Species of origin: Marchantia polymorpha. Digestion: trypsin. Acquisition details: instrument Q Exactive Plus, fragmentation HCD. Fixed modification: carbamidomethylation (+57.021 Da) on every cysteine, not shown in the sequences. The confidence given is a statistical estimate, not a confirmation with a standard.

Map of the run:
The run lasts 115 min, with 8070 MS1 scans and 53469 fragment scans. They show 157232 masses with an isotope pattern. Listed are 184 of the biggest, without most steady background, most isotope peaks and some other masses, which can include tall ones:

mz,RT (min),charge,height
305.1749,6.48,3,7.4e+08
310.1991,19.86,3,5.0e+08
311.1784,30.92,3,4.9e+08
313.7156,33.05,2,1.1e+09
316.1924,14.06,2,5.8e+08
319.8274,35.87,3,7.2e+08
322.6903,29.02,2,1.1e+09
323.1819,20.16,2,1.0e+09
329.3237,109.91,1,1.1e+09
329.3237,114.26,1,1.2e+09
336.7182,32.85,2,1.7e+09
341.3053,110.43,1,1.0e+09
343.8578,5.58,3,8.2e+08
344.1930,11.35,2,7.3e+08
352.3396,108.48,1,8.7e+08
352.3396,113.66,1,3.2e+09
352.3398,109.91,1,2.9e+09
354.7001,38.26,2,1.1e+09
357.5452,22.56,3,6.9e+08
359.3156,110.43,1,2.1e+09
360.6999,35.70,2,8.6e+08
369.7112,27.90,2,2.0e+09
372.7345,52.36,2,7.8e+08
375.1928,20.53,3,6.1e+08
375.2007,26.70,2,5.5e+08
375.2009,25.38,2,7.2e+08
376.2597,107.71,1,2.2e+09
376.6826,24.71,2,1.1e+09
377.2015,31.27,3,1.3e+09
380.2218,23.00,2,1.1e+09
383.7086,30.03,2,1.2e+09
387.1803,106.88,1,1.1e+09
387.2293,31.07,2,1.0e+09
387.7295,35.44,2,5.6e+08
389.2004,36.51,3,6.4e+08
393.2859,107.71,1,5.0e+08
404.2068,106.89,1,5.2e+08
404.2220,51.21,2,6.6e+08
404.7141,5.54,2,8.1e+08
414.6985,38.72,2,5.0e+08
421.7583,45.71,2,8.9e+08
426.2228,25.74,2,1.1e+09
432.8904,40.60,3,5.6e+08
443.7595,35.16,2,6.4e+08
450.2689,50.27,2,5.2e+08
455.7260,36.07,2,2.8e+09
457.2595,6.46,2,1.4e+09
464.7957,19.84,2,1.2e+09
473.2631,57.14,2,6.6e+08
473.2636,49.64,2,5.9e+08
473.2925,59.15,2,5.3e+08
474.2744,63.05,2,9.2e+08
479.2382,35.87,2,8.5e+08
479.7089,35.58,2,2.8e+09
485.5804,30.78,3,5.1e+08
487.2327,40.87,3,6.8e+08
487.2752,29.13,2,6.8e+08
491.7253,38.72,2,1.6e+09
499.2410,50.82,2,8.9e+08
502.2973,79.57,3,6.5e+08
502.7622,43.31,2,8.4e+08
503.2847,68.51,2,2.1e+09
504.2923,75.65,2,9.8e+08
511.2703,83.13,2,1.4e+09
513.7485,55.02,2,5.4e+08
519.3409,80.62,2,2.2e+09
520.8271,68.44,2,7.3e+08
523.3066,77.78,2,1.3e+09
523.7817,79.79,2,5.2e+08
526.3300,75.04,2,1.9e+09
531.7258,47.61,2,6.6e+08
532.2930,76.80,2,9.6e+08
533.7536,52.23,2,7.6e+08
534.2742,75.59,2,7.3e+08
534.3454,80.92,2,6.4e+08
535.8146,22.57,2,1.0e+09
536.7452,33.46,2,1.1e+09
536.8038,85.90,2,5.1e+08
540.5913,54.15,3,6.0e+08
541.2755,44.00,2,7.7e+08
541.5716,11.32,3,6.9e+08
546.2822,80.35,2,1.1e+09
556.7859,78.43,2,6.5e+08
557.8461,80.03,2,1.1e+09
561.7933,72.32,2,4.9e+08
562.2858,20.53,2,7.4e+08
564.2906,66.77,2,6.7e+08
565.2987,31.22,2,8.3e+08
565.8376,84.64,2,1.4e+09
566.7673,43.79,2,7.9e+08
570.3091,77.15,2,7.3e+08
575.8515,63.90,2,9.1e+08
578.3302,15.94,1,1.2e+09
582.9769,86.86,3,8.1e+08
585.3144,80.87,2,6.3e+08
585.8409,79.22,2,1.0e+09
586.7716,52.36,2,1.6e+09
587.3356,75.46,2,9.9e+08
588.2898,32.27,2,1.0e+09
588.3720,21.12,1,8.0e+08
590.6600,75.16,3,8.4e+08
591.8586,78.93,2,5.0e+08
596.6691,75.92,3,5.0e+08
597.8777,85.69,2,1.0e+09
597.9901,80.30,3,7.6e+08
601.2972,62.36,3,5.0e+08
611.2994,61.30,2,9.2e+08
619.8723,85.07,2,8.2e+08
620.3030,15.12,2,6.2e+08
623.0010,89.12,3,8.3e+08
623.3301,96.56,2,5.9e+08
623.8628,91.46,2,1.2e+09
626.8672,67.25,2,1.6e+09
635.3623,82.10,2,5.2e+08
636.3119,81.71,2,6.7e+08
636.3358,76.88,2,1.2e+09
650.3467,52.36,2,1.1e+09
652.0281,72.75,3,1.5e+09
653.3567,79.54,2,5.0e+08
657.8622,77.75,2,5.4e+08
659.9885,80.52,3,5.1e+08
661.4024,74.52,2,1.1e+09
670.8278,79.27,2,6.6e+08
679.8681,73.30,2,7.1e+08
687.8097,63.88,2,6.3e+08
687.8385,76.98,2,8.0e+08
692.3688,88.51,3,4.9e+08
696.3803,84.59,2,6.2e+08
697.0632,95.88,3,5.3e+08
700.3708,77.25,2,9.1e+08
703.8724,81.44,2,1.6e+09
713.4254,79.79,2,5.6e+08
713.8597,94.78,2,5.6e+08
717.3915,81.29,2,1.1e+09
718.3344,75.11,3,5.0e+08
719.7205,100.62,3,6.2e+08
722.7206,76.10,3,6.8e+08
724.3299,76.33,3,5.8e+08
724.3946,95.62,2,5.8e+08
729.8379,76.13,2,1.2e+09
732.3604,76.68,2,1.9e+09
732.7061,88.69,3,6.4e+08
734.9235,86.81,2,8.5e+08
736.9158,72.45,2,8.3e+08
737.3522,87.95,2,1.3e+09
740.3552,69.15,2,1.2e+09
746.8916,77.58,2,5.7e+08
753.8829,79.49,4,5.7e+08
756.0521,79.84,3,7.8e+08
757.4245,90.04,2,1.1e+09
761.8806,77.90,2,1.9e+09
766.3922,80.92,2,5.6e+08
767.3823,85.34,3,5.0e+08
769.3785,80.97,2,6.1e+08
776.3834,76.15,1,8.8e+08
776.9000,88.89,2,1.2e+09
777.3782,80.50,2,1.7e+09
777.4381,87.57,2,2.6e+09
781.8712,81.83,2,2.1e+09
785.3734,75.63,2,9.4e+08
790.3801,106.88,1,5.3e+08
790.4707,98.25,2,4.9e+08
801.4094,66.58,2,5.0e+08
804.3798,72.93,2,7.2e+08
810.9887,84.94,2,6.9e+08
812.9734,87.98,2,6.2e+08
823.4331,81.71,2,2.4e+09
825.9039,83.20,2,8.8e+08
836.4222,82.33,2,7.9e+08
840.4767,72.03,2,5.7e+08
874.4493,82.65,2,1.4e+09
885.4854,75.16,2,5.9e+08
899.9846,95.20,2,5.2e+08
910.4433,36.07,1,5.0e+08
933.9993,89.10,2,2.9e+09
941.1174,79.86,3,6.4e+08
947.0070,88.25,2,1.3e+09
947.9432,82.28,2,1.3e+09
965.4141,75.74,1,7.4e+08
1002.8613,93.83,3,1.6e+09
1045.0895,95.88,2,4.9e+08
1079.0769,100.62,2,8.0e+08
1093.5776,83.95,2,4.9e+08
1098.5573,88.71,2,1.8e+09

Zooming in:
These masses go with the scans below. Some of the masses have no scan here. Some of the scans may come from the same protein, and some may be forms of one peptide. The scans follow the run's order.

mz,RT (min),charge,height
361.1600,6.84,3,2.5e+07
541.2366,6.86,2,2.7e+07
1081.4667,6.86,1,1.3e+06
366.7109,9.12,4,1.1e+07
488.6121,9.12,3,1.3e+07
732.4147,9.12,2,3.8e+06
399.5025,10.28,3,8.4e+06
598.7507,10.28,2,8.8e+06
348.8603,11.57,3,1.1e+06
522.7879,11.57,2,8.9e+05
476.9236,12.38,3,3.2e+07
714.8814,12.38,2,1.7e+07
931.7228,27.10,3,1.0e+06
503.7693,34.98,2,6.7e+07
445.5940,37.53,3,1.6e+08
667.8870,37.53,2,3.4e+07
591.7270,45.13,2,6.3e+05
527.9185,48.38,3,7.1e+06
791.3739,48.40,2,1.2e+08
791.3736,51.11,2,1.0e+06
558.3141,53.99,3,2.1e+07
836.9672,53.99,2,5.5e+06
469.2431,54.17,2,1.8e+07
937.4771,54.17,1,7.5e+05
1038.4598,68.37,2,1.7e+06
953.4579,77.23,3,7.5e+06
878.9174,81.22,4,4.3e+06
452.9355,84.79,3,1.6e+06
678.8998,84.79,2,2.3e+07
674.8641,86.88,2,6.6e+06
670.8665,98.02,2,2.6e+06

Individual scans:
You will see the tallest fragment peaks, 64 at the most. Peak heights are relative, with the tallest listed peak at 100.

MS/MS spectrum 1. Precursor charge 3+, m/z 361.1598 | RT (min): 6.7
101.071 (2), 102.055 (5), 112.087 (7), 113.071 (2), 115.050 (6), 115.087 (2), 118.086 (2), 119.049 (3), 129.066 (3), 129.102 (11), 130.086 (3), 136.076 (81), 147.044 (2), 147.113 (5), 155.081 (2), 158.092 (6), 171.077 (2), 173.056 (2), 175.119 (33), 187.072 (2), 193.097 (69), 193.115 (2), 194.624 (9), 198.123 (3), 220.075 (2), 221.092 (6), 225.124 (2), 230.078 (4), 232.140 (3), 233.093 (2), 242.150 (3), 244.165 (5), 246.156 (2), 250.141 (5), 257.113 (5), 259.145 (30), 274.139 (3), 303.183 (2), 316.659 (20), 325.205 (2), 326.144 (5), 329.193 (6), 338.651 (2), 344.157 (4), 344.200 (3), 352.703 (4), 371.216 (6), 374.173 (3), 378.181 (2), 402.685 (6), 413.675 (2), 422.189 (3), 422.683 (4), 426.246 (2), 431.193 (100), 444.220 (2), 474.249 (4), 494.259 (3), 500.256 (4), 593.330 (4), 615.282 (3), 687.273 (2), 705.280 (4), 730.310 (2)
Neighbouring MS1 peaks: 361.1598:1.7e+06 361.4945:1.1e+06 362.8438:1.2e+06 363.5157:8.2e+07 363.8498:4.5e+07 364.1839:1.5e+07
Interpretation: GYGGDDEGRR (firm)
Labelled peaks: 102.055 = immonium E | 112.087 = immonium R-NH3 | 115.050 = internal-GG | 136.076 = immonium Y | 158.092 = y1-NH3 | 173.056 = internal-GD | 175.119 = y1 | 187.072 = internal-EG | 193.097 = a2 | 194.624 = y3^2+ | 221.092 = b2 | 230.078 = internal-GGD | 250.141 = y4-H2O^2+ | 259.145 = y4^2+ | 316.659 = y5^2+ | 371.216 = y3-NH3 | 374.173 = y6^2+ | 402.685 = y7^2+ | 422.189 = y8-H2O^2+ | 422.683 = y8-NH3^2+ | 431.193 = y8^2+ | 500.256 = y4-NH3 | 615.282 = y5-NH3 | 730.310 = y6-NH3

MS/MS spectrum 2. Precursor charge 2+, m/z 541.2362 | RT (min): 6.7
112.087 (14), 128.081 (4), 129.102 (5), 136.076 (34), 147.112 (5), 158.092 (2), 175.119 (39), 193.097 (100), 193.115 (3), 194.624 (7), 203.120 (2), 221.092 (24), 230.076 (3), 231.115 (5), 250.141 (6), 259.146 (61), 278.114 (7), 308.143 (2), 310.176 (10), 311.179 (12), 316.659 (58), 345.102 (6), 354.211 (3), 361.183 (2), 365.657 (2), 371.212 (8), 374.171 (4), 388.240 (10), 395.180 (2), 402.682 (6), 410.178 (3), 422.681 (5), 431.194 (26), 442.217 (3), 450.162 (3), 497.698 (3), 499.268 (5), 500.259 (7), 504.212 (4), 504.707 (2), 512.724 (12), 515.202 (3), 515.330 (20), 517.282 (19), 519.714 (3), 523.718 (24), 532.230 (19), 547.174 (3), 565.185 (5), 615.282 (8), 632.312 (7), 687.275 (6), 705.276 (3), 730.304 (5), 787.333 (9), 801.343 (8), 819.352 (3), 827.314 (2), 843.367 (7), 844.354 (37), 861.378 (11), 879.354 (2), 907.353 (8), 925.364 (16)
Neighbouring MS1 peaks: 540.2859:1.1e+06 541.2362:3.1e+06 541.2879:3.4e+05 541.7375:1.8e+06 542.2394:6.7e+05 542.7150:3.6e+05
Same neutral mass as scan 1, in a different charge state and at about the same time. Shared peaks include scan 1's b2, y1, y5^2+, y6^2+, y7^2+ and y8^2+.
Interpretation: GYGGDDEGRR (firm)
Labelled peaks: 112.087 = immonium R-NH3 | 136.076 = immonium Y | 158.092 = y1-NH3 | 175.119 = y1 | 193.097 = a2 | 221.092 = b2 | 230.076 = internal-GGD | 278.114 = b3 | 308.143 = y5-NH3^2+ | 316.659 = y5^2+ | 345.102 = internal-GGDD | 365.657 = y6-NH3^2+ | 371.212 = y3-NH3 | 374.171 = y6^2+ | 388.240 = y3 | 402.682 = y7^2+ | 422.681 = y8-NH3^2+ | 431.194 = y8^2+ | 450.162 = b5 | 499.268 = y4-H2O | 500.259 = y4-NH3 | 504.212 = y9-NH3^2+ | 512.724 = y9^2+ | 517.282 = y4 | 532.230 = p-H2O^2+ | 547.174 = b6-H2O | 565.185 = b6 | 615.282 = y5-NH3 | 632.312 = y5 | 730.304 = y6-NH3 | 787.333 = y7-NH3 | 843.367 = y8-H2O | 844.354 = y8-NH3 | 861.378 = y8 | 879.354 = a9 | 907.353 = b9

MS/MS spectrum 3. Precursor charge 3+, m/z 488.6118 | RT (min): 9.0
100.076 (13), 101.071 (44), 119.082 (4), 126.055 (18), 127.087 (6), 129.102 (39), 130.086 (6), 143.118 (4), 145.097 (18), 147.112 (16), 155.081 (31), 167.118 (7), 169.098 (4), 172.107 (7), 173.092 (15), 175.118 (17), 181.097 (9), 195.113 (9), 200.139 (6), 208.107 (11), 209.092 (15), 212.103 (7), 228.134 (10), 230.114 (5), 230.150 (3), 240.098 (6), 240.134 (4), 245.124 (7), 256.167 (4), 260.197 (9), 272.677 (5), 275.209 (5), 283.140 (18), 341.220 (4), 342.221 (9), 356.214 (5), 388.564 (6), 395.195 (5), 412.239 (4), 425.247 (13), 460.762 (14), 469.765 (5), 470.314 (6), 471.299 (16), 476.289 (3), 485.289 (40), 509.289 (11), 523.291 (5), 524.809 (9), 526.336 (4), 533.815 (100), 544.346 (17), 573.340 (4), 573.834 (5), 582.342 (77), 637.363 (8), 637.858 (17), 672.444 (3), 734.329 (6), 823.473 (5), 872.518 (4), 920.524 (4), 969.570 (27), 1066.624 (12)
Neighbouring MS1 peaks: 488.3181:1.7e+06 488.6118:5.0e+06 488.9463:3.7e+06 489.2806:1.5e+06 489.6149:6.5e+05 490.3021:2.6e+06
Interpretation: ATQPPPAEKPATKK (firm)
Labelled peaks: 101.071 = immonium Q | 129.102 = y1-H2O | 130.086 = y1-NH3 | 145.097 = a2 | 147.112 = y1 | 155.081 = b2-H2O | 167.118 = internal-PP-CO | 169.098 = internal-PA | 173.092 = b2 | 195.113 = internal-PP | 212.103 = internal-TQ-H2O | 230.114 = internal-TQ | 230.150 = internal-TK | 272.677 = y5^2+ | 275.209 = y2 | 283.140 = b3-H2O | 388.564 = y11^3+ | 395.195 = internal-PPAE | 476.289 = y9-H2O^2+ | 485.289 = y9^2+ | 524.809 = y10-H2O^2+ | 526.336 = y5-H2O | 533.815 = y10^2+ | 544.346 = y5 | 573.340 = y11-H2O^2+ | 573.834 = y11-NH3^2+ | 582.342 = y11^2+ | 637.363 = y12-H2O^2+ | 637.858 = y12-NH3^2+ | 672.444 = y6 | 872.518 = y8 | 969.570 = y9 | 1066.624 = y10

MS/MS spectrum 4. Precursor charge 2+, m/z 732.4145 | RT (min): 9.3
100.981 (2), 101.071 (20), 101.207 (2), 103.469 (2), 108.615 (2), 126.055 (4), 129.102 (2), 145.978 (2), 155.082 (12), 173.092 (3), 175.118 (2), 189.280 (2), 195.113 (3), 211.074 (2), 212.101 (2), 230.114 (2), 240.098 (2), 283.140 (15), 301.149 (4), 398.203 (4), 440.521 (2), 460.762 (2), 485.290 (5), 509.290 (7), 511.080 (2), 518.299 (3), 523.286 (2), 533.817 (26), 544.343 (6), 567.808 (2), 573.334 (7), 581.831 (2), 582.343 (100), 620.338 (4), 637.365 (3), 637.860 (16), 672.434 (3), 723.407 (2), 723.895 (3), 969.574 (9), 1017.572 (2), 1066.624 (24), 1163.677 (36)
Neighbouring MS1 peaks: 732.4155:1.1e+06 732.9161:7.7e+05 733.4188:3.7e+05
The same neutral mass as scan 3, at another charge and at about the same time. Shared peaks include scan 3's b2, y5, y6, y9, y9^2+, y10, y10^2+ and y11^2+.
Interpretation: ATQPPPAEKPATKK (good)
Labelled peaks: 101.071 = immonium Q | 129.102 = y1-H2O | 155.082 = b2-H2O | 173.092 = b2 | 195.113 = internal-PP | 212.101 = internal-TQ-H2O | 230.114 = internal-TQ | 283.140 = b3-H2O | 301.149 = b3 | 398.203 = b4 | 485.290 = y9^2+ | 523.286 = internal-PPAEK | 533.817 = y10^2+ | 544.343 = y5 | 573.334 = y11-H2O^2+ | 582.343 = y11^2+ | 620.338 = internal-PPPAEK | 637.365 = y12-H2O^2+ | 637.860 = y12-NH3^2+ | 672.434 = y6 | 723.407 = p-H2O^2+ | 723.895 = p-NH3^2+ | 969.574 = y9 | 1066.624 = y10 | 1163.677 = y11

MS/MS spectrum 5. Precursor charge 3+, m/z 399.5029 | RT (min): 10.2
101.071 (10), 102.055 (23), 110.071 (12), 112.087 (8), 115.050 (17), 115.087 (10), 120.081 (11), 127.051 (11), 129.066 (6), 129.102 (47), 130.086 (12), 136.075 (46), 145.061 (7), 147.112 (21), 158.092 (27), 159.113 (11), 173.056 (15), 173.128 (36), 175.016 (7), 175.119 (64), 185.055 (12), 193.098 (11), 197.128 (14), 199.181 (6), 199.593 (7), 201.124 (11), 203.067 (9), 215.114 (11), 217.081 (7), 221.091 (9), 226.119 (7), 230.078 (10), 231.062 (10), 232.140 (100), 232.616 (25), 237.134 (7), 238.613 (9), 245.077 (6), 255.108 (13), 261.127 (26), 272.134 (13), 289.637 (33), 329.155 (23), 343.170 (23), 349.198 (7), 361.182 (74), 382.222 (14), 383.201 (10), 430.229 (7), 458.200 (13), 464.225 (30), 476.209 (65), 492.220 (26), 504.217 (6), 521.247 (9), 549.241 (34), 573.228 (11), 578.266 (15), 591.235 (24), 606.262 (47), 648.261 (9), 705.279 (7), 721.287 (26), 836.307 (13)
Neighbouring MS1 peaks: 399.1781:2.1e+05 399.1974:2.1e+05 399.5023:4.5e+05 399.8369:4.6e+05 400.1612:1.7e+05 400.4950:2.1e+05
Interpretation: DRGYGGDDEGR (firm)
Labelled peaks: 102.055 = immonium E | 112.087 = immonium R-NH3 | 115.050 = internal-GG | 136.075 = immonium Y | 145.061 = internal-GD-CO | 158.092 = y1-NH3 | 173.056 = internal-GD | 175.119 = y1 | 193.098 = internal-GY-CO | 203.067 = internal-DD-CO | 215.114 = y2-NH3 | 217.081 = internal-DE-CO | 221.091 = internal-GY | 230.078 = internal-GGD | 231.062 = internal-DD | 232.140 = y2 | 245.077 = internal-DE | 255.108 = b2-NH3 | 272.134 = b2 | 329.155 = b3 | 343.170 = y3-H2O | 361.182 = y3 | 458.200 = y4-H2O | 464.225 = a4 | 476.209 = y4 | 492.220 = b4 | 521.247 = a5 | 549.241 = b5 | 573.228 = y5-H2O | 578.266 = a6 | 591.235 = y5 | 606.262 = b6 | 648.261 = y6 | 705.279 = y7 | 721.287 = b7 | 836.307 = b8

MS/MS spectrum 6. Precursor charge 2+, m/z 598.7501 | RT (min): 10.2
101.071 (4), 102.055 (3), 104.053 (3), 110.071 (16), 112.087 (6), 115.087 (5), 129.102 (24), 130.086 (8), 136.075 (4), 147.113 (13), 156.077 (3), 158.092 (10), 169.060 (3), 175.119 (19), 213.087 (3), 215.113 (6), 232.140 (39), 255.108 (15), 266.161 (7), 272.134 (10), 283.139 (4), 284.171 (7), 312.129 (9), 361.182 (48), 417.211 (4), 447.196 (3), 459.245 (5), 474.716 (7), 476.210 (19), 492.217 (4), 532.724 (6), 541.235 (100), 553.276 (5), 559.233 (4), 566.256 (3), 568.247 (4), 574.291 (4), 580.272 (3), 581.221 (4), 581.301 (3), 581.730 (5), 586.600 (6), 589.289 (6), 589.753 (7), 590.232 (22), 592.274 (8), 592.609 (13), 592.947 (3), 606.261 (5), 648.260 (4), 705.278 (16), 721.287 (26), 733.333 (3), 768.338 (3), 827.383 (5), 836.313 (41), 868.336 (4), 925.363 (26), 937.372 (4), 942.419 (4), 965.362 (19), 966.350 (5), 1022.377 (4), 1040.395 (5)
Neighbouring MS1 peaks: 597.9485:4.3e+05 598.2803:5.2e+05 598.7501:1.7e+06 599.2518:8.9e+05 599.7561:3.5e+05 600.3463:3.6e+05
Same neutral mass as scan 5, in a different charge state and at about the same time. Recurring here: that scan's b7, b8, y1, y2, y3, y4, y6 and y7.
Interpretation: DRGYGGDDEGR (firm)
Labelled peaks: 102.055 = immonium E | 112.087 = immonium R-NH3 | 136.075 = immonium Y | 158.092 = y1-NH3 | 175.119 = y1 | 215.113 = y2-NH3 | 232.140 = y2 | 255.108 = b2-NH3 | 272.134 = b2 | 312.129 = b3-NH3 | 361.182 = y3 | 476.210 = y4 | 492.217 = b4 | 532.724 = y10-NH3^2+ | 541.235 = y10^2+ | 590.232 = p-NH3^2+ | 606.261 = b6 | 648.260 = y6 | 705.278 = y7 | 721.287 = b7 | 836.313 = b8 | 868.336 = y8 | 925.363 = y9 | 965.362 = b9 | 1022.377 = b10

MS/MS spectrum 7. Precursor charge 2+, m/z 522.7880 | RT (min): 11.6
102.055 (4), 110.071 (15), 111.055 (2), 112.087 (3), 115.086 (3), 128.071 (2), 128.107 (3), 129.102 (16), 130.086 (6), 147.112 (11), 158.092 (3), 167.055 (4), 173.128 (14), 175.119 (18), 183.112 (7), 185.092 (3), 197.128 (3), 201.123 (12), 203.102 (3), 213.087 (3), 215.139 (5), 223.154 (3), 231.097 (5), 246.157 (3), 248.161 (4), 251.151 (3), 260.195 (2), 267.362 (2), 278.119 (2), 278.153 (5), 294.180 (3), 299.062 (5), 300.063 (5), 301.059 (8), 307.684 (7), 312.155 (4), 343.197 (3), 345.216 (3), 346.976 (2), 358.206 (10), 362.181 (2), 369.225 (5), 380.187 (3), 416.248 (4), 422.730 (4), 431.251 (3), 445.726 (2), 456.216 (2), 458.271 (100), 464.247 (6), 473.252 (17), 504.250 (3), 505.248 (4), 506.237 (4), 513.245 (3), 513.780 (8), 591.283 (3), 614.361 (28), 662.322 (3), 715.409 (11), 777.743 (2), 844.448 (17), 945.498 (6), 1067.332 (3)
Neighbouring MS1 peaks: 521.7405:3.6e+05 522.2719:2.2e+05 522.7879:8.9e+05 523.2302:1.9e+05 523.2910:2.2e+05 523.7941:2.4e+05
Interpretation: VTETPVKDR (good)
Labelled peaks: 102.055 = immonium E | 112.087 = immonium R-NH3 | 158.092 = y1-NH3 | 173.128 = a2 | 175.119 = y1 | 183.112 = b2-H2O | 201.123 = b2 | 307.684 = y5^2+ | 312.155 = b3-H2O | 343.197 = internal-VKD | 358.206 = y6^2+ | 422.730 = y7^2+ | 464.247 = y8-H2O^2+ | 473.252 = y8^2+ | 513.780 = p-H2O^2+ | 614.361 = y5 | 715.409 = y6 | 844.448 = y7 | 945.498 = y8

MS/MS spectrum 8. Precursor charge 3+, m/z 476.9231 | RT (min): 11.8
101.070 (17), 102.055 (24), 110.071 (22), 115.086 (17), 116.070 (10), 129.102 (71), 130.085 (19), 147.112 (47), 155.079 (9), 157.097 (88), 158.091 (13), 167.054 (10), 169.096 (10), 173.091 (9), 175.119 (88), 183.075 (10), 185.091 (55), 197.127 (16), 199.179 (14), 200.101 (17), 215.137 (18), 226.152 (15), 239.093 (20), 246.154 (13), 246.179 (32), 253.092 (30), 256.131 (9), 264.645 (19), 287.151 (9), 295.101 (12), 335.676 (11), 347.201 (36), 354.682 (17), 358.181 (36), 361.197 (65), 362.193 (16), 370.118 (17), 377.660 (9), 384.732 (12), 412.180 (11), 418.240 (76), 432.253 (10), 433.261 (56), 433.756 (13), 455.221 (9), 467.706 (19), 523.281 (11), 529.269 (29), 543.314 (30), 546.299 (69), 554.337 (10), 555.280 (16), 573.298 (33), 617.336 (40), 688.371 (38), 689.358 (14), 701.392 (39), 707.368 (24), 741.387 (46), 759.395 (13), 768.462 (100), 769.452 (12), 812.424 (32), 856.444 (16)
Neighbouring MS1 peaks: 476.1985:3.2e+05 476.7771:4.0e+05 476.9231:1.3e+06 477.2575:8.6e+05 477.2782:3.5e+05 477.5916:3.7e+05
Interpretation: KSQQTPAAAQATAR (firm)
Labelled peaks: 101.070 = immonium Q | 158.091 = y1-NH3 | 175.119 = y1 | 246.154 = y2 | 264.645 = y5-H2O^2+ | 287.151 = b5^2+ | 335.676 = b6^2+ | 347.201 = y3 | 362.193 = b7-H2O^2+ | 418.240 = y4 | 455.221 = b4-NH3 | 529.269 = y5-NH3 | 546.299 = y5 | 573.298 = b5 | 617.336 = y6 | 688.371 = y7 | 741.387 = b7 | 812.424 = b8

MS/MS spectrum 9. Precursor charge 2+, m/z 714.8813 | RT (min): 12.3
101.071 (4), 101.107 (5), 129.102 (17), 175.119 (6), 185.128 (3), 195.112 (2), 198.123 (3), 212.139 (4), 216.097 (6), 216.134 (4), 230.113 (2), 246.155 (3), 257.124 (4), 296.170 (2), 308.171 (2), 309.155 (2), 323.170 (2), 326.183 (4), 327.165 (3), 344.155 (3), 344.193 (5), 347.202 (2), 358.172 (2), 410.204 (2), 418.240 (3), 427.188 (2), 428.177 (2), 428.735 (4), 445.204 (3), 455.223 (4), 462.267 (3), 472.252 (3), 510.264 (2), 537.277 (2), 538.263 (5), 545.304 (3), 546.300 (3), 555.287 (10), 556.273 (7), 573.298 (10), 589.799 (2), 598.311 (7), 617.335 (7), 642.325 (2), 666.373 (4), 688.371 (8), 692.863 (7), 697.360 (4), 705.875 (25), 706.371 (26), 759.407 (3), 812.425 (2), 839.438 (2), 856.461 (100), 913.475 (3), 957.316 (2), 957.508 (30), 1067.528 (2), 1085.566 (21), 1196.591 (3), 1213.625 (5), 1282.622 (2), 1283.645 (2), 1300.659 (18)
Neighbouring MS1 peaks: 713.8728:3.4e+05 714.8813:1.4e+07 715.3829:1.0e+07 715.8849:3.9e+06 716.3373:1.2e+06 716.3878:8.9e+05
Same neutral mass as scan 8, at another charge and at about the same time. Recurring here: that scan's b8, y1, y2, y3, y4, y5, y6 and y7.
Interpretation: KSQQTPAAAQATAR (firm)
Labelled peaks: 101.071 = immonium Q | 101.107 = a1 | 175.119 = y1 | 198.123 = b2-H2O | 216.097 = internal-SQ | 216.134 = b2 | 230.113 = internal-QT | 246.155 = y2 | 257.124 = internal-QQ | 326.183 = b3-H2O | 327.165 = b3-NH3 | 344.155 = internal-SQQ | 344.193 = b3 | 347.202 = y3 | 358.172 = internal-QQT | 418.240 = y4 | 428.735 = y9^2+ | 445.204 = internal-SQQT | 455.223 = b4-NH3 | 472.252 = b4 | 510.264 = internal-PAAAQA | 545.304 = a5 | 546.300 = y5 | 555.287 = b5-H2O | 556.273 = b5-NH3 | 573.298 = b5 | 598.311 = y12-H2O^2+ | 617.335 = y6 | 642.325 = y13-NH3^2+ | 688.371 = y7 | 705.875 = p-H2O^2+ | 706.371 = p-NH3^2+ | 759.407 = y8 | 812.425 = b8 | 839.438 = y9-NH3 | 856.461 = y9 | 957.508 = y10 | 1085.566 = y11 | 1196.591 = y12-NH3 | 1213.625 = y12 | 1300.659 = y13

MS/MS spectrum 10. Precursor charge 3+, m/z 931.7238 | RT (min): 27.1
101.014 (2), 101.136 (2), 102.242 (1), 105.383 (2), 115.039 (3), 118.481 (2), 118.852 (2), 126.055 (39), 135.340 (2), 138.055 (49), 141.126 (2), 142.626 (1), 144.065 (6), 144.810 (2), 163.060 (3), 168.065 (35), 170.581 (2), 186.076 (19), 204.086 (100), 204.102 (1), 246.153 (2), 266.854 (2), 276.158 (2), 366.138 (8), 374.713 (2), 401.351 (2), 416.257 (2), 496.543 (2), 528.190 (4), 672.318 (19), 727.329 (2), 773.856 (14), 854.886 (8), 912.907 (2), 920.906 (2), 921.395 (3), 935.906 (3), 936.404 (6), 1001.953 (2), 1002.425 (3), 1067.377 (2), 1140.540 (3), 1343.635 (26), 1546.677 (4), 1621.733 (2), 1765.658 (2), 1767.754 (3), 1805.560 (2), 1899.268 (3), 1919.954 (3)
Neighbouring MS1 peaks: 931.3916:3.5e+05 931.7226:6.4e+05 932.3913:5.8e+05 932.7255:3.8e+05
Interpretation: no confident match

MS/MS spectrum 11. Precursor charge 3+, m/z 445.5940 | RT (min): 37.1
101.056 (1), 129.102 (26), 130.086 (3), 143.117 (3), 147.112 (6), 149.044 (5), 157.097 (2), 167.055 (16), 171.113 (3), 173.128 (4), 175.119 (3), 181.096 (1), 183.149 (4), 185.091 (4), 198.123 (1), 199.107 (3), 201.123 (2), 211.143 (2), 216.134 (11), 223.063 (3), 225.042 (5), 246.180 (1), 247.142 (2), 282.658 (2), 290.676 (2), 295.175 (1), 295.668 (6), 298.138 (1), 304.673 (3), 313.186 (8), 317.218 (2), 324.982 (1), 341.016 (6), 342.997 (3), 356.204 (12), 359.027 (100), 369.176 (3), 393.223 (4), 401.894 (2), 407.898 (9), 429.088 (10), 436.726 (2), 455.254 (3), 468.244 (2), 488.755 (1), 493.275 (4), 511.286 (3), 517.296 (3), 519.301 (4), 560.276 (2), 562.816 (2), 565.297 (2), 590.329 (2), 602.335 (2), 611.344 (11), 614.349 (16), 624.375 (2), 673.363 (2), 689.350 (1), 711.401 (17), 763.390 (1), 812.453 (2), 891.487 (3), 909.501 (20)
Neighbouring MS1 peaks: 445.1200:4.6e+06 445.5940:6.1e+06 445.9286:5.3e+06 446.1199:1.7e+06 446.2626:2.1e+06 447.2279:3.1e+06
Interpretation: LPSKPTPPAEAVK (firm)
Labelled peaks: 129.102 = y1-H2O | 130.086 = y1-NH3 | 147.112 = y1 | 183.149 = a2 | 211.143 = b2 | 246.180 = y2 | 295.175 = internal-PSK-H2O | 298.138 = internal-PAE | 313.186 = internal-PSK | 317.218 = y3 | 356.204 = y7^2+ | 369.176 = internal-PAEA | 407.898 = y12^3+ | 455.254 = y9^2+ | 468.244 = internal-PAEAV | 511.286 = internal-PSKPT | 517.296 = y5 | 519.301 = y10^2+ | 562.816 = y11^2+ | 565.297 = internal-PPAEAV | 602.335 = y12-H2O^2+ | 611.344 = y12^2+ | 614.349 = y6 | 624.375 = b6 | 711.401 = y7 | 812.453 = y8 | 891.487 = y9-H2O | 909.501 = y9

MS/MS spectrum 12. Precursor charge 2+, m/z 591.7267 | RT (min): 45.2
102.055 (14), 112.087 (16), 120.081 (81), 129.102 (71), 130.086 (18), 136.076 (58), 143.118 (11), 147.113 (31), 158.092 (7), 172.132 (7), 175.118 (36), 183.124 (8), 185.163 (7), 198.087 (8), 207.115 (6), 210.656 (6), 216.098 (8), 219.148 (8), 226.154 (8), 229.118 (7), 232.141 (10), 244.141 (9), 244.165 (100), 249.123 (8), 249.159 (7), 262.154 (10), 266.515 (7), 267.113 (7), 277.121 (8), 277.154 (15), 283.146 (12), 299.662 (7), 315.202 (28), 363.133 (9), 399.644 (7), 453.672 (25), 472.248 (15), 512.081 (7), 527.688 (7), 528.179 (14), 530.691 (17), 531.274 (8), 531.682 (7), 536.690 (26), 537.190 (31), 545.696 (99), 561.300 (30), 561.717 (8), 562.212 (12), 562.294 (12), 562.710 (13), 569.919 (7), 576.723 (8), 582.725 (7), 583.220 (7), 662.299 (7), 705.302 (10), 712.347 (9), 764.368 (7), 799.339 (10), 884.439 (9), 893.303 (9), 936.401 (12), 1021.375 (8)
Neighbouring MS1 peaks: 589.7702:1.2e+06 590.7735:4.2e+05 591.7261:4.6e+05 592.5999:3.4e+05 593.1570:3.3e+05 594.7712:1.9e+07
Interpretation: no peptide assigned

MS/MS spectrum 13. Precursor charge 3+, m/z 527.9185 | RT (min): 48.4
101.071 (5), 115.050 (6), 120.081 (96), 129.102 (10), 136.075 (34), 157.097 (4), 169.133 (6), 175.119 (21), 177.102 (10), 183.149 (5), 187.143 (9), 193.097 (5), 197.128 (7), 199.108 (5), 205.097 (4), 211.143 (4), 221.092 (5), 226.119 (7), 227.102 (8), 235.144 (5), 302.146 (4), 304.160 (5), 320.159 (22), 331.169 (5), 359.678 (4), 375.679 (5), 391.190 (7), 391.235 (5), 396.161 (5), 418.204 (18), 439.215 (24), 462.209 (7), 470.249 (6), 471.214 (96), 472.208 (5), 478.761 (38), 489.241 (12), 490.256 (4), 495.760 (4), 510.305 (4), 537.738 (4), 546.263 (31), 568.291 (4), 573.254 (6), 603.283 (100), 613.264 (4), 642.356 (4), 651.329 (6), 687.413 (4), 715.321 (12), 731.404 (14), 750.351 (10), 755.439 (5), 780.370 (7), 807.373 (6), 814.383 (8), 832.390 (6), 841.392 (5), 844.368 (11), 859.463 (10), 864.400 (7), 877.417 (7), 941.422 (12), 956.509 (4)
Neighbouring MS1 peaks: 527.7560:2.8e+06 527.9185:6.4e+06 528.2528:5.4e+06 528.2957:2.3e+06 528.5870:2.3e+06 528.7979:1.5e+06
Interpretation: VGYVAGGGGGGFGGANER (firm)
Labelled peaks: 115.050 = internal-GG | 120.081 = immonium F | 129.102 = a2 | 136.075 = immonium Y | 157.097 = b2 | 175.119 = y1 | 177.102 = internal-GF-CO | 193.097 = internal-GY-CO | 205.097 = internal-GF | 221.092 = internal-GY | 302.146 = y6^2+ | 304.160 = y2 | 320.159 = b3 | 375.679 = y7^2+ | 418.204 = y3 | 489.241 = y4 | 537.738 = y13-H2O^2+ | 546.263 = y5 | 573.254 = y14-H2O^2+ | 603.283 = y6 | 750.351 = y7 | 807.373 = y8 | 814.383 = b11-H2O | 832.390 = b11 | 864.400 = y9
Further peaks fit a co-eluting peptide: IPEM[Oxidation]MYVR (2+), giving 211.143 = b2 | 568.291 = y4 | 715.321 = y5 | 844.368 = y6 | 941.422 = y7

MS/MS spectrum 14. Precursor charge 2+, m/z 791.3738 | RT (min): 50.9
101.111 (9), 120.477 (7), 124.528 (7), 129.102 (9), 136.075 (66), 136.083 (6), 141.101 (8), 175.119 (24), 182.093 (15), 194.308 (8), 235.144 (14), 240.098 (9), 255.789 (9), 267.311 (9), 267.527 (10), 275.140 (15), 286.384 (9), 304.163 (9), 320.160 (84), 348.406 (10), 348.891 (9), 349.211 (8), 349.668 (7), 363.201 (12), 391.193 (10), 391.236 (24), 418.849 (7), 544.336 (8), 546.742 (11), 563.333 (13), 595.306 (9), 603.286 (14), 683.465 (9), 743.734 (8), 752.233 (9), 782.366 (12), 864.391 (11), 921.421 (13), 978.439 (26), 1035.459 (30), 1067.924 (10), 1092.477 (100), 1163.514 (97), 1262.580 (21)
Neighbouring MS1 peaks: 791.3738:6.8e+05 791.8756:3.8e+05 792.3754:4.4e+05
The same neutral mass as scan 13, in a different charge state, but 3 min later. Recurring here: that scan's b3, y1, y2, y6 and y9.
Interpretation: VGYVAGGGGGGFGGANER (firm)
Labelled peaks: 129.102 = a2 | 136.075 = immonium Y | 175.119 = y1 | 304.163 = y2 | 320.160 = b3 | 546.742 = y13^2+ | 603.286 = y6 | 782.366 = p-H2O^2+ | 864.391 = y9 | 921.421 = y10 | 978.439 = y11 | 1035.459 = y12 | 1092.477 = y13 | 1163.514 = y14 | 1262.580 = y15

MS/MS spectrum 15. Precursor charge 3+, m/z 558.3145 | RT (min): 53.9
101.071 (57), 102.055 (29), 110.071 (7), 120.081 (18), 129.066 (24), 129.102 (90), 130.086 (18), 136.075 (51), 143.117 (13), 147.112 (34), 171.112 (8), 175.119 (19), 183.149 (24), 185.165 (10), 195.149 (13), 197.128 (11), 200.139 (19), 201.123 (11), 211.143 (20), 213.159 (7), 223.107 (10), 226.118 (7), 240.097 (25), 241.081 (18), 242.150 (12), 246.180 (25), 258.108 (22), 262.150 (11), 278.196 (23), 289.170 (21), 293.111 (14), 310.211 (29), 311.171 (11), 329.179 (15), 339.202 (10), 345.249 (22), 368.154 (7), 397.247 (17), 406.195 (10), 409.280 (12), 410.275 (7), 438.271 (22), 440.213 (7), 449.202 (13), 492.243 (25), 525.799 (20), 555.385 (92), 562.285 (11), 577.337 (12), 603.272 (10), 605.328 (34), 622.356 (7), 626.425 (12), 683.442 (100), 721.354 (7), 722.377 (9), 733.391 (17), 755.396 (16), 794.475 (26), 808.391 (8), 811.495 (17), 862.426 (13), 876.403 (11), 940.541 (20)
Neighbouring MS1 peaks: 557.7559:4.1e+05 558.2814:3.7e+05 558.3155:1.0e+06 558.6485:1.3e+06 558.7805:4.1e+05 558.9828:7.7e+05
Interpretation: AKEYIQEQGAPIVVK (firm)
Labelled peaks: 101.071 = immonium Q | 102.055 = immonium E | 129.066 = internal-GA | 129.102 = y1-H2O | 130.086 = y1-NH3 | 136.075 = immonium Y | 147.112 = y1 | 183.149 = internal-PI-CO | 185.165 = internal-IV-CO | 200.139 = b2 | 211.143 = internal-PI | 213.159 = internal-IV | 226.118 = internal-GAP | 240.097 = internal-QE-H2O | 242.150 = internal-IQ | 246.180 = y2 | 258.108 = internal-QE | 278.196 = y5^2+ | 293.111 = internal-EY | 310.211 = internal-PIV | 311.171 = b3-H2O | 329.179 = b3 | 339.202 = internal-GAPI | 345.249 = y3 | 406.195 = internal-EYI | 409.280 = internal-PIVV | 492.243 = b4 | 525.799 = y10-H2O^2+ | 555.385 = y5 | 605.328 = b5 | 626.425 = y6 | 683.442 = y7 | 733.391 = b6 | 755.396 = b14-NH3^2+ | 794.475 = y8-NH3 | 811.495 = y8 | 862.426 = b7 | 940.541 = y9

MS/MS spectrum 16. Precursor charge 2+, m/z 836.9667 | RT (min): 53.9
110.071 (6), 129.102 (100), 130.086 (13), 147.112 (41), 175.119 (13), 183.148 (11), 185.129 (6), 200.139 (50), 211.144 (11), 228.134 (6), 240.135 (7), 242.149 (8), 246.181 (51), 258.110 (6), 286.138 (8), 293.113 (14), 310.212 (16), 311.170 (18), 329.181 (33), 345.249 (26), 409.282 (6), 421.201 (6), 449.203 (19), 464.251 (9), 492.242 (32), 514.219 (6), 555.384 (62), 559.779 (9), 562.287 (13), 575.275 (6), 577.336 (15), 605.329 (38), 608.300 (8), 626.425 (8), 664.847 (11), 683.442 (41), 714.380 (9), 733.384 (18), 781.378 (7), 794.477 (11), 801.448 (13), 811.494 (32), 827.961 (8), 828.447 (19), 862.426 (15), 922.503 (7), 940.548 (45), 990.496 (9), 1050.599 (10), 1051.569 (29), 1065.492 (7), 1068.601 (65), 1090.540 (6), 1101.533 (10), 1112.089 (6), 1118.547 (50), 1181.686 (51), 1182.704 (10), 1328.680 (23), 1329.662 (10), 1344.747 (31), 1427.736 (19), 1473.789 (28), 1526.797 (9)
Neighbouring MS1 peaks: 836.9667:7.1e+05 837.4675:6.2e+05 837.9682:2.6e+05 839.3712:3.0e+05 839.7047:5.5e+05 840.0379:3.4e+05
Same neutral mass as scan 15, at another charge and at about the same time. Shared peaks include that scan's y1, y2, y3, y5, y6, y7, y8 and y9.
Interpretation: AKEYIQEQGAPIVVK (firm)
Labelled peaks: 129.102 = y1-H2O | 130.086 = y1-NH3 | 147.112 = y1 | 183.148 = internal-PI-CO | 200.139 = b2 | 211.144 = internal-PI | 242.149 = internal-IQ | 246.181 = y2 | 258.110 = internal-QE | 293.113 = internal-EY | 310.212 = internal-PIV | 311.170 = b3-H2O | 329.181 = b3 | 345.249 = y3 | 409.282 = internal-PIVV | 464.251 = a4 | 492.242 = b4 | 555.384 = y5 | 559.779 = b10^2+ | 577.336 = a5 | 605.329 = b5 | 608.300 = b11^2+ | 626.425 = y6 | 664.847 = b12^2+ | 683.442 = y7 | 714.380 = b13^2+ | 733.384 = b6 | 794.477 = y8-NH3 | 801.448 = y14^2+ | 811.494 = y8 | 827.961 = p-H2O^2+ | 828.447 = p-NH3^2+ | 862.426 = b7 | 940.548 = y9 | 990.496 = b8 | 1050.599 = y10-H2O | 1051.569 = y10-NH3 | 1068.601 = y10 | 1118.547 = b10 | 1181.686 = y11 | 1328.680 = b12 | 1344.747 = y12 | 1427.736 = b13 | 1473.789 = y13 | 1526.797 = b14

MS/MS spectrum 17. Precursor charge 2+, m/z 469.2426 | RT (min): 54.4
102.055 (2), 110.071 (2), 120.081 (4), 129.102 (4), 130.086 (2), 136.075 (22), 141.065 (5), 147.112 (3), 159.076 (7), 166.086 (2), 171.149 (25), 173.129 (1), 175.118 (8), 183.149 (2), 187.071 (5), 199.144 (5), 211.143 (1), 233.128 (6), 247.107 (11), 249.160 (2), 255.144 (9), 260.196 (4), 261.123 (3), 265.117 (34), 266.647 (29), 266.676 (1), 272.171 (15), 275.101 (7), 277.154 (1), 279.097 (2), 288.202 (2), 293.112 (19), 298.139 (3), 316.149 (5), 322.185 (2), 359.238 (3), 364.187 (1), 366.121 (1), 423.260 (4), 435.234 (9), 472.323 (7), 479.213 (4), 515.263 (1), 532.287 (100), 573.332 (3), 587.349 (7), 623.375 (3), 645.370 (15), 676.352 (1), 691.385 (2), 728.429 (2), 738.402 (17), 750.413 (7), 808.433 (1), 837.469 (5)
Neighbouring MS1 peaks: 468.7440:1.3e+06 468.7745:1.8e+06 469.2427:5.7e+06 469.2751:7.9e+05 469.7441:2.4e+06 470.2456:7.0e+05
Interpretation: EYLPYPR (firm)
Labelled peaks: 102.055 = a1 | 136.075 = immonium Y | 175.118 = y1 | 183.149 = internal-LP-CO | 211.143 = internal-LP | 233.128 = internal-PY-CO | 249.160 = internal-YL-CO | 255.144 = y2-NH3 | 261.123 = internal-PY | 265.117 = a2 | 266.647 = y4^2+ | 272.171 = y2 | 275.101 = b2-H2O | 277.154 = internal-YL | 293.112 = b2 | 435.234 = y3 | 515.263 = y4-NH3 | 532.287 = y4 | 645.370 = y5 | 808.433 = y6
Further peaks fit a co-eluting peptide: VVDSLYLK (2+), giving 147.112 = y1 | 199.144 = b2 | 260.196 = y2 | 423.260 = y3 | 623.375 = y5 | 738.402 = y6 | 837.469 = y7

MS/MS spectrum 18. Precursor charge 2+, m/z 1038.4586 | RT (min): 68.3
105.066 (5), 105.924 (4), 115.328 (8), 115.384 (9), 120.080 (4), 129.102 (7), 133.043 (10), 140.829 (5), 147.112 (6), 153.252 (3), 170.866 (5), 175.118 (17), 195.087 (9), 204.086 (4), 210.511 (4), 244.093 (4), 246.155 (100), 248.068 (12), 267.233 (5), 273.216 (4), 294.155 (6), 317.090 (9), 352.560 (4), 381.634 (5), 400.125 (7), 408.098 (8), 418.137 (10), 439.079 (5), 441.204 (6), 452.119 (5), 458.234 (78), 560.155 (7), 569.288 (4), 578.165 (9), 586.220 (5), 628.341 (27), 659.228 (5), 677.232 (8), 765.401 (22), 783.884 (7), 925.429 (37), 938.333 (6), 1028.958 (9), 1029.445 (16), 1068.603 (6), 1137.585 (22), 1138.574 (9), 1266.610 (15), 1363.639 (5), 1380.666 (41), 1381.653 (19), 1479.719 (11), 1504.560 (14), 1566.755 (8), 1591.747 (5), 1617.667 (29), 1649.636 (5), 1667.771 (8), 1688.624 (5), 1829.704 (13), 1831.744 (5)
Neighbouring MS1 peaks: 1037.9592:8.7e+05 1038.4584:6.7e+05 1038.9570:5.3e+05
Interpretation: SCCTSVNEVICHGIPDAR picked at isotope +1 (firm)
Labelled peaks: 133.043 = immonium C(cam) | 175.118 = y1 | 195.087 = internal-HG | 244.093 = internal-NE | 246.155 = y2 | 248.068 = b2 | 408.098 = b3 | 441.204 = y4-NH3 | 458.234 = y4 | 569.288 = y10^2+ | 578.165 = b5-H2O | 628.341 = y6 | 677.232 = b6-H2O | 765.401 = y7 | 783.884 = y14^2+ | 925.429 = y8 | 938.333 = b8 | 1028.958 = p-H2O^2+ | 1029.445 = p-NH3^2+ | 1137.585 = y10 | 1266.610 = y11 | 1363.639 = y12-NH3 | 1380.666 = y12 | 1479.719 = y13 | 1566.755 = y14 | 1617.667 = b14

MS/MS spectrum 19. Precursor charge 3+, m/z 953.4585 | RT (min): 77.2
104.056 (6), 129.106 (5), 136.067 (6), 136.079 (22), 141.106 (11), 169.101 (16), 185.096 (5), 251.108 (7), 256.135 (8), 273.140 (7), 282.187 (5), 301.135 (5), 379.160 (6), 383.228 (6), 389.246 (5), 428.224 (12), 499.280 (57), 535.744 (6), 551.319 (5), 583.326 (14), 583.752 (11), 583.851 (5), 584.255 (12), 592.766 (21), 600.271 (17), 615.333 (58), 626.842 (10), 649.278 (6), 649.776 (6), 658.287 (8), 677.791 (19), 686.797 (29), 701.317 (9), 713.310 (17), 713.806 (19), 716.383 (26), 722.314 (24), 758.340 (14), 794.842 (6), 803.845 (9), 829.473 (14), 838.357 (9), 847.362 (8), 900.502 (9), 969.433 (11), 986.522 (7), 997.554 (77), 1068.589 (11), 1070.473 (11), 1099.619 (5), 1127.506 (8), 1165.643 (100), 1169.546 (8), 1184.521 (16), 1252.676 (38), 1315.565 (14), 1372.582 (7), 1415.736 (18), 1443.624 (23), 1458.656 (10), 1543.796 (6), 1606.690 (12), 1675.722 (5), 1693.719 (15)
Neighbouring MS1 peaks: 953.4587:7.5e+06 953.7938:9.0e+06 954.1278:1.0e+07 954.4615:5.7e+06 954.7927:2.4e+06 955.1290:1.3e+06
Interpretation: RVGDGDTGPNTGGMGAYSPAPALTPELEK (firm)
Labelled peaks: 379.160 = internal-GAYS | 383.228 = internal-PALT | 428.224 = b4 | 499.280 = y9^2+ | 535.744 = b11^2+ | 551.319 = internal-PAPALT | 583.326 = y11^2+ | 584.255 = b13-NH3^2+ | 592.766 = b13^2+ | 600.271 = b6 | 615.333 = y5 | 626.842 = y12^2+ | 649.278 = b14-H2O^2+ | 649.776 = b14-NH3^2+ | 658.287 = b14^2+ | 677.791 = b15-H2O^2+ | 686.797 = b15^2+ | 701.317 = b7 | 713.310 = b16-H2O^2+ | 713.806 = b16-NH3^2+ | 716.383 = y6 | 722.314 = b16^2+ | 758.340 = b8 | 794.842 = b17-H2O^2+ | 803.845 = b17^2+ | 847.362 = b18^2+ | 900.502 = y8 | 969.433 = b10 | 997.554 = y9 | 1068.589 = y10 | 1070.473 = b11 | 1127.506 = b12 | 1165.643 = y11 | 1184.521 = b13 | 1252.676 = y12 | 1315.565 = b14 | 1372.582 = b15 | 1415.736 = y13 | 1443.624 = b16 | 1543.796 = y15 | 1606.690 = b17 | 1675.722 = b18-H2O | 1693.719 = b18

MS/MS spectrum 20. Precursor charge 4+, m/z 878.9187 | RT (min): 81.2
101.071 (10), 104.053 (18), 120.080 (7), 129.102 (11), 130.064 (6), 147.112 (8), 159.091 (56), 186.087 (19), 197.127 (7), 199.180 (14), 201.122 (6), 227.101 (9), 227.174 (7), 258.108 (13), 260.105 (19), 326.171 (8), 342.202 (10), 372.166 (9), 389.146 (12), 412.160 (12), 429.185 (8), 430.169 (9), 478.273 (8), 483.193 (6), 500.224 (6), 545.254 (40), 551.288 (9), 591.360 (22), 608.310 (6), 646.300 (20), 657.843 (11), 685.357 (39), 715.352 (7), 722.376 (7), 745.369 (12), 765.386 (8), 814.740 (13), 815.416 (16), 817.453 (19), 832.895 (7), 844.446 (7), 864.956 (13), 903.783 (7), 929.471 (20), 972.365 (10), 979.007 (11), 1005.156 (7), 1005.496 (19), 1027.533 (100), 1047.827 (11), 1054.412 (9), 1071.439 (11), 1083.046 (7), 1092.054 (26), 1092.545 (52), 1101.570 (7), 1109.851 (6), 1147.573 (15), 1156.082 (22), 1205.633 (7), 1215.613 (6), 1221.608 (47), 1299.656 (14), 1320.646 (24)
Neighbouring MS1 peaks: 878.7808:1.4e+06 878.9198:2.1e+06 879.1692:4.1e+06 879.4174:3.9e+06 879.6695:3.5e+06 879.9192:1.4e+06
Interpretation: ANWGADGDQGVMQEPVEVAAKEEEKVVTPGEDK (firm)
Labelled peaks: 101.071 = immonium Q | 104.053 = immonium M | 129.102 = y1-H2O | 147.112 = y1 | 159.091 = immonium W | 186.087 = b2 | 197.127 = internal-PV | 201.122 = internal-VT | 227.101 = internal-EP | 258.108 = internal-QE | 260.105 = internal-MQ | 326.171 = internal-EPV | 372.166 = b3 | 389.146 = internal-MQE | 412.160 = b4-NH3 | 429.185 = b4 | 430.169 = internal-WGAD | 483.193 = b5-NH3 | 500.224 = b5 | 545.254 = y5 | 551.288 = y10^2+ | 646.300 = y6 | 685.357 = y19^3+ | 745.369 = y7 | 814.740 = y22^3+ | 815.416 = y15^2+ | 844.446 = y8 | 864.956 = y16^2+ | 929.471 = y17^2+ | 972.365 = b10 | 979.007 = y18^2+ | 1005.156 = y28^3+ | 1005.496 = y28^3+ 13C | 1027.533 = y19^2+ | 1047.827 = y30^3+ | 1054.412 = b11-NH3 | 1071.439 = b11 | 1083.046 = y20-H2O^2+ | 1092.054 = y20^2+ | 1101.570 = y10 | 1109.851 = y31^3+ | 1147.573 = y21-NH3^2+ | 1156.082 = y21^2+ | 1221.608 = y22^2+ | 1299.656 = y24^2+

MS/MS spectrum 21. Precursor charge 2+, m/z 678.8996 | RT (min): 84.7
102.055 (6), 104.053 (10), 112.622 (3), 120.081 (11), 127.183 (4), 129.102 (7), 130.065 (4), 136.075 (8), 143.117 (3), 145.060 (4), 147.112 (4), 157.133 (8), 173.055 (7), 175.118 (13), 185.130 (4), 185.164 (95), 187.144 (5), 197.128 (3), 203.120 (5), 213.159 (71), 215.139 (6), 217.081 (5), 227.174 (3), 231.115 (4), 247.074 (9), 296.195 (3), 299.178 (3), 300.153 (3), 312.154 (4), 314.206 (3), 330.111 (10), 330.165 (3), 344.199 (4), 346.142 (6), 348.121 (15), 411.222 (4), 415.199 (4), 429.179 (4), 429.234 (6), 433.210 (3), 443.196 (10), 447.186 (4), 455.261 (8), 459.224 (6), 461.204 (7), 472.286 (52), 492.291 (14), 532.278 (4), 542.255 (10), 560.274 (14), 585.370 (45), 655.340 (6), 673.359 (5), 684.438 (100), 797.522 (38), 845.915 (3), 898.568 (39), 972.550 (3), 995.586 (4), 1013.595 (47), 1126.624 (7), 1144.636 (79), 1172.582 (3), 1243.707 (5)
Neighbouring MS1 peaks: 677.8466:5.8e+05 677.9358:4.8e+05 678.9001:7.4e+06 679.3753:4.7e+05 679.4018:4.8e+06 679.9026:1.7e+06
Interpretation: IVMDTIVLPTVR (firm)
Labelled peaks: 104.053 = immonium M | 175.118 = y1 | 185.164 = a2 | 187.144 = internal-TI-CO | 197.128 = internal-TI-H2O | 203.120 = internal-VM-CO | 213.159 = b2 | 215.139 = internal-TI | 217.081 = internal-DT | 231.115 = internal-VM | 247.074 = internal-MD | 296.195 = internal-TIV-H2O | 312.154 = internal-DTI-H2O | 314.206 = internal-TIV | 330.111 = internal-MDT-H2O | 330.165 = internal-DTI | 344.199 = b3 | 346.142 = internal-VMD | 348.121 = internal-MDT | 429.234 = internal-DTIV | 447.186 = internal-VMDT | 455.261 = y4-NH3 | 459.224 = b4 | 461.204 = internal-MDTI | 472.286 = y4 | 532.278 = a5 | 560.274 = b5 | 585.370 = y5 | 655.340 = b6-H2O | 673.359 = b6 | 684.438 = y6 | 797.522 = y7 | 898.568 = y8 | 995.586 = y9-H2O | 1013.595 = y9 | 1126.624 = y10-H2O | 1144.636 = y10 | 1243.707 = y11

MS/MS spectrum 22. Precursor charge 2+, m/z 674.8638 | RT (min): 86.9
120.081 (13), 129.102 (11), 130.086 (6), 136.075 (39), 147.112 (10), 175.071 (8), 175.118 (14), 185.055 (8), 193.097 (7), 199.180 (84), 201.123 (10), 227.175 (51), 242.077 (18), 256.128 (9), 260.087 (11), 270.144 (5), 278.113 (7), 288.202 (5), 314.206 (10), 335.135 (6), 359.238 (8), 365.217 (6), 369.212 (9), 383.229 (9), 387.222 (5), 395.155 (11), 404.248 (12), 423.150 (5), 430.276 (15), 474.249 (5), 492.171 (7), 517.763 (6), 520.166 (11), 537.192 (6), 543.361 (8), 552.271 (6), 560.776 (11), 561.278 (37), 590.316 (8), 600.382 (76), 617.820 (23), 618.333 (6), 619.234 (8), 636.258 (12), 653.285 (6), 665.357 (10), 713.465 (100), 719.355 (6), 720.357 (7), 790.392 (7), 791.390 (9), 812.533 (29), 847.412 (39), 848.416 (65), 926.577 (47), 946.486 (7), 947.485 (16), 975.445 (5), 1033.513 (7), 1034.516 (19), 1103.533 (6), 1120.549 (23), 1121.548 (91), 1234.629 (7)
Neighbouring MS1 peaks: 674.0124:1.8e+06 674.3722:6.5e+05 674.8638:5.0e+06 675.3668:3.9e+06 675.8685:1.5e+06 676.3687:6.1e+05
Interpretation: DSGYNVLGLAALR (firm)
Labelled peaks: 136.075 = immonium Y | 175.071 = a2 | 175.118 = y1 | 185.055 = b2-H2O | 242.077 = b3-H2O | 260.087 = b3 | 288.202 = y2 | 335.135 = internal-GYN | 359.238 = y3 | 395.155 = a4 | 423.150 = b4 | 430.276 = y4 | 520.166 = b5-NH3 | 537.192 = b5 | 543.361 = y5 | 600.382 = y6 | 619.234 = b6-NH3 | 636.258 = b6 | 713.465 = y7 | 812.533 = y8 | 926.577 = y9

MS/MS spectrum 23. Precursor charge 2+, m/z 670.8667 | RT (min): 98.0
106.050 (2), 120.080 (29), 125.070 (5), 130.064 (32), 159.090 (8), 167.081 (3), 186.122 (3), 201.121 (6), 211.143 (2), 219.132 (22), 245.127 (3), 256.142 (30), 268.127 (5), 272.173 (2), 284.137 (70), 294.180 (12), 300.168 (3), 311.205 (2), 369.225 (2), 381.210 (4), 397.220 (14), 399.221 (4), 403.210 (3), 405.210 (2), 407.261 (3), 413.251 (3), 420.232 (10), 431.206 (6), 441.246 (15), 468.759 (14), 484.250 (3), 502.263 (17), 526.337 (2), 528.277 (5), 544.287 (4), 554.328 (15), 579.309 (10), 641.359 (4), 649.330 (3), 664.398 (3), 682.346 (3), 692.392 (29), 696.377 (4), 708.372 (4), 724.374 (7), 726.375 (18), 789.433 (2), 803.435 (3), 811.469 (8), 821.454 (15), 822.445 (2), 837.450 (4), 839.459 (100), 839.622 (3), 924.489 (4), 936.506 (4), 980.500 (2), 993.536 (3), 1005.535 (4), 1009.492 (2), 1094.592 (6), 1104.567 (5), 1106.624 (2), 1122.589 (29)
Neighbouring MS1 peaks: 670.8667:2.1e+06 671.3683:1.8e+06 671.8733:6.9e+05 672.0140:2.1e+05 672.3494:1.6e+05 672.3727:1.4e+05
Interpretation: IPTSPPVFPWLS (firm)
Labelled peaks: 106.050 = y1 | 120.080 = immonium F | 159.090 = immonium W | 201.121 = y2-H2O | 211.143 = b2 | 219.132 = y2 | 245.127 = internal-FP | 256.142 = internal-PW-CO | 272.173 = internal-WL-CO | 284.137 = internal-PW | 294.180 = b3-H2O | 300.168 = internal-WL | 381.210 = b4-H2O | 397.220 = internal-PWL | 399.221 = b4 | 405.210 = y3 | 431.206 = internal-FPW | 441.246 = internal-PPVF | 484.250 = y4-H2O | 502.263 = y4 | 544.287 = internal-FPWL | 579.309 = internal-PTSPPV | 649.330 = y5 | 664.398 = a7 | 692.392 = b7 | 724.374 = internal-PPVFPW | 811.469 = a8 | 821.454 = b8-H2O | 839.459 = b8 | 924.489 = y8-H2O | 936.506 = b9 | 1094.592 = a10 | 1122.589 = b10

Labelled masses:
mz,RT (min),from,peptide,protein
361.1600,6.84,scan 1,GYGGDDEGRR,Hyaluronan/mRNA-binding protein domain-containing protein (A0AAF6B6A8)
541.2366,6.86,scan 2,GYGGDDEGRR,Hyaluronan/mRNA-binding protein domain-containing protein (A0AAF6B6A8)
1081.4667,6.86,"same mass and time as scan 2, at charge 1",GYGGDDEGRR,Hyaluronan/mRNA-binding protein domain-containing protein (A0AAF6B6A8)
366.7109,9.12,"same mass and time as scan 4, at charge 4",ATQPPPAEKPATKK,Hyaluronan/mRNA-binding protein domain-containing protein (A0AAF6B6A8)
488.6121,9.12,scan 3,ATQPPPAEKPATKK,Hyaluronan/mRNA-binding protein domain-containing protein (A0AAF6B6A8)
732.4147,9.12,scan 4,ATQPPPAEKPATKK,Hyaluronan/mRNA-binding protein domain-containing protein (A0AAF6B6A8)
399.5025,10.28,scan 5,DRGYGGDDEGR,Hyaluronan/mRNA-binding protein domain-containing protein (A0AAF6B6A8)
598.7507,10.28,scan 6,DRGYGGDDEGR,Hyaluronan/mRNA-binding protein domain-containing protein (A0AAF6B6A8)
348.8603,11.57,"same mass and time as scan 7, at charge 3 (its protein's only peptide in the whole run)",VTETPVKDR,Uncharacterized protein (A0A176VGT0) (rests on one peptide)
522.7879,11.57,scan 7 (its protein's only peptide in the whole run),VTETPVKDR,Uncharacterized protein (A0A176VGT0) (rests on one peptide)
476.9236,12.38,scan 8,KSQQTPAAAQATAR,Hyaluronan/mRNA-binding protein domain-containing protein (A0AAF6B6A8)
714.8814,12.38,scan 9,KSQQTPAAAQATAR,Hyaluronan/mRNA-binding protein domain-containing protein (A0AAF6B6A8)
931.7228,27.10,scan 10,unlabelled,-
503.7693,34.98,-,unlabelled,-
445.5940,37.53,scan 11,LPSKPTPPAEAVK,Hyaluronan/mRNA-binding protein domain-containing protein (A0AAF6B6A8)
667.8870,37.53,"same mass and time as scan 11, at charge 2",LPSKPTPPAEAVK,Hyaluronan/mRNA-binding protein domain-containing protein (A0AAF6B6A8)
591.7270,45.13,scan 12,unlabelled,-
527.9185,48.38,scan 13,VGYVAGGGGGGFGGANER,Hyaluronan/mRNA-binding protein domain-containing protein (A0AAF6B6A8)
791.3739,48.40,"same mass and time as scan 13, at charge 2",VGYVAGGGGGGFGGANER,Hyaluronan/mRNA-binding protein domain-containing protein (A0AAF6B6A8)
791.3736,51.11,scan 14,VGYVAGGGGGGFGGANER,Hyaluronan/mRNA-binding protein domain-containing protein (A0AAF6B6A8)
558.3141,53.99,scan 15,AKEYIQEQGAPIVVK,phosphoribosylamine--glycine ligase (A0A176WI71)
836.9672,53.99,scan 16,AKEYIQEQGAPIVVK,phosphoribosylamine--glycine ligase (A0A176WI71)
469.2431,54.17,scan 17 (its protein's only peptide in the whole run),EYLPYPR,NADH dehydrogenase [ubiquinone] 1 alpha subcomplex subunit 11 (A0A176W9C0) (rests on one peptide)
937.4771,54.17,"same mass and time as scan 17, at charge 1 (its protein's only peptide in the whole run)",EYLPYPR,NADH dehydrogenase [ubiquinone] 1 alpha subcomplex subunit 11 (A0A176W9C0) (rests on one peptide)
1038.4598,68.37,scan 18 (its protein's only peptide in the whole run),SCCTSVNEVICHGIPDAR picked at isotope +1,C6H2-type domain-containing protein (A0A176WJI3) (rests on one peptide)
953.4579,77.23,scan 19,RVGDGDTGPNTGGMGAYSPAPALTPELEK,phosphoribosylamine--glycine ligase (A0A176WI71)
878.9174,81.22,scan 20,ANWGADGDQGVMQEPVEVAAKEEEKVVTPGEDK,Hyaluronan/mRNA-binding protein domain-containing protein (A0AAF6B6A8)
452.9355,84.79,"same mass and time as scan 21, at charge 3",IVMDTIVLPTVR,phosphoribosylamine--glycine ligase (A0A176WI71)
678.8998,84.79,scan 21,IVMDTIVLPTVR,phosphoribosylamine--glycine ligase (A0A176WI71)
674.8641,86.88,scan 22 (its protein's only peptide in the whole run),DSGYNVLGLAALR,Uncharacterized protein (A0A176VFA8) (rests on one peptide)
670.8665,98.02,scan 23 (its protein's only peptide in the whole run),IPTSPPVFPWLS,C6H2-type domain-containing protein (A0A176WJI3) (rests on one peptide)

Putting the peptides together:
- Scans 1, 2, 3, 4, 5, 6, 8, 9, 11, 13, 14 and 20: 7 peptides of Hyaluronan/mRNA-binding protein domain-containing protein (Mp_4g04410, A0AAF6B6A8). These scans cover residues 25-64, 131-148, 177-188 and 213-245 of its 419 residues.
- Scans 15, 16, 19 and 21: 3 peptides of phosphoribosylamine--glycine ligase (AXG93_2190s1010, A0A176WI71). These scans cover residues 230-244 and 316-356 of its 804 residues.
- Scans 18 and 23: 2 peptides of C6H2-type domain-containing protein (AXG93_3017s1160, A0A176WJI3). These scans cover residues 226-243 and 429-440 of its 440 residues.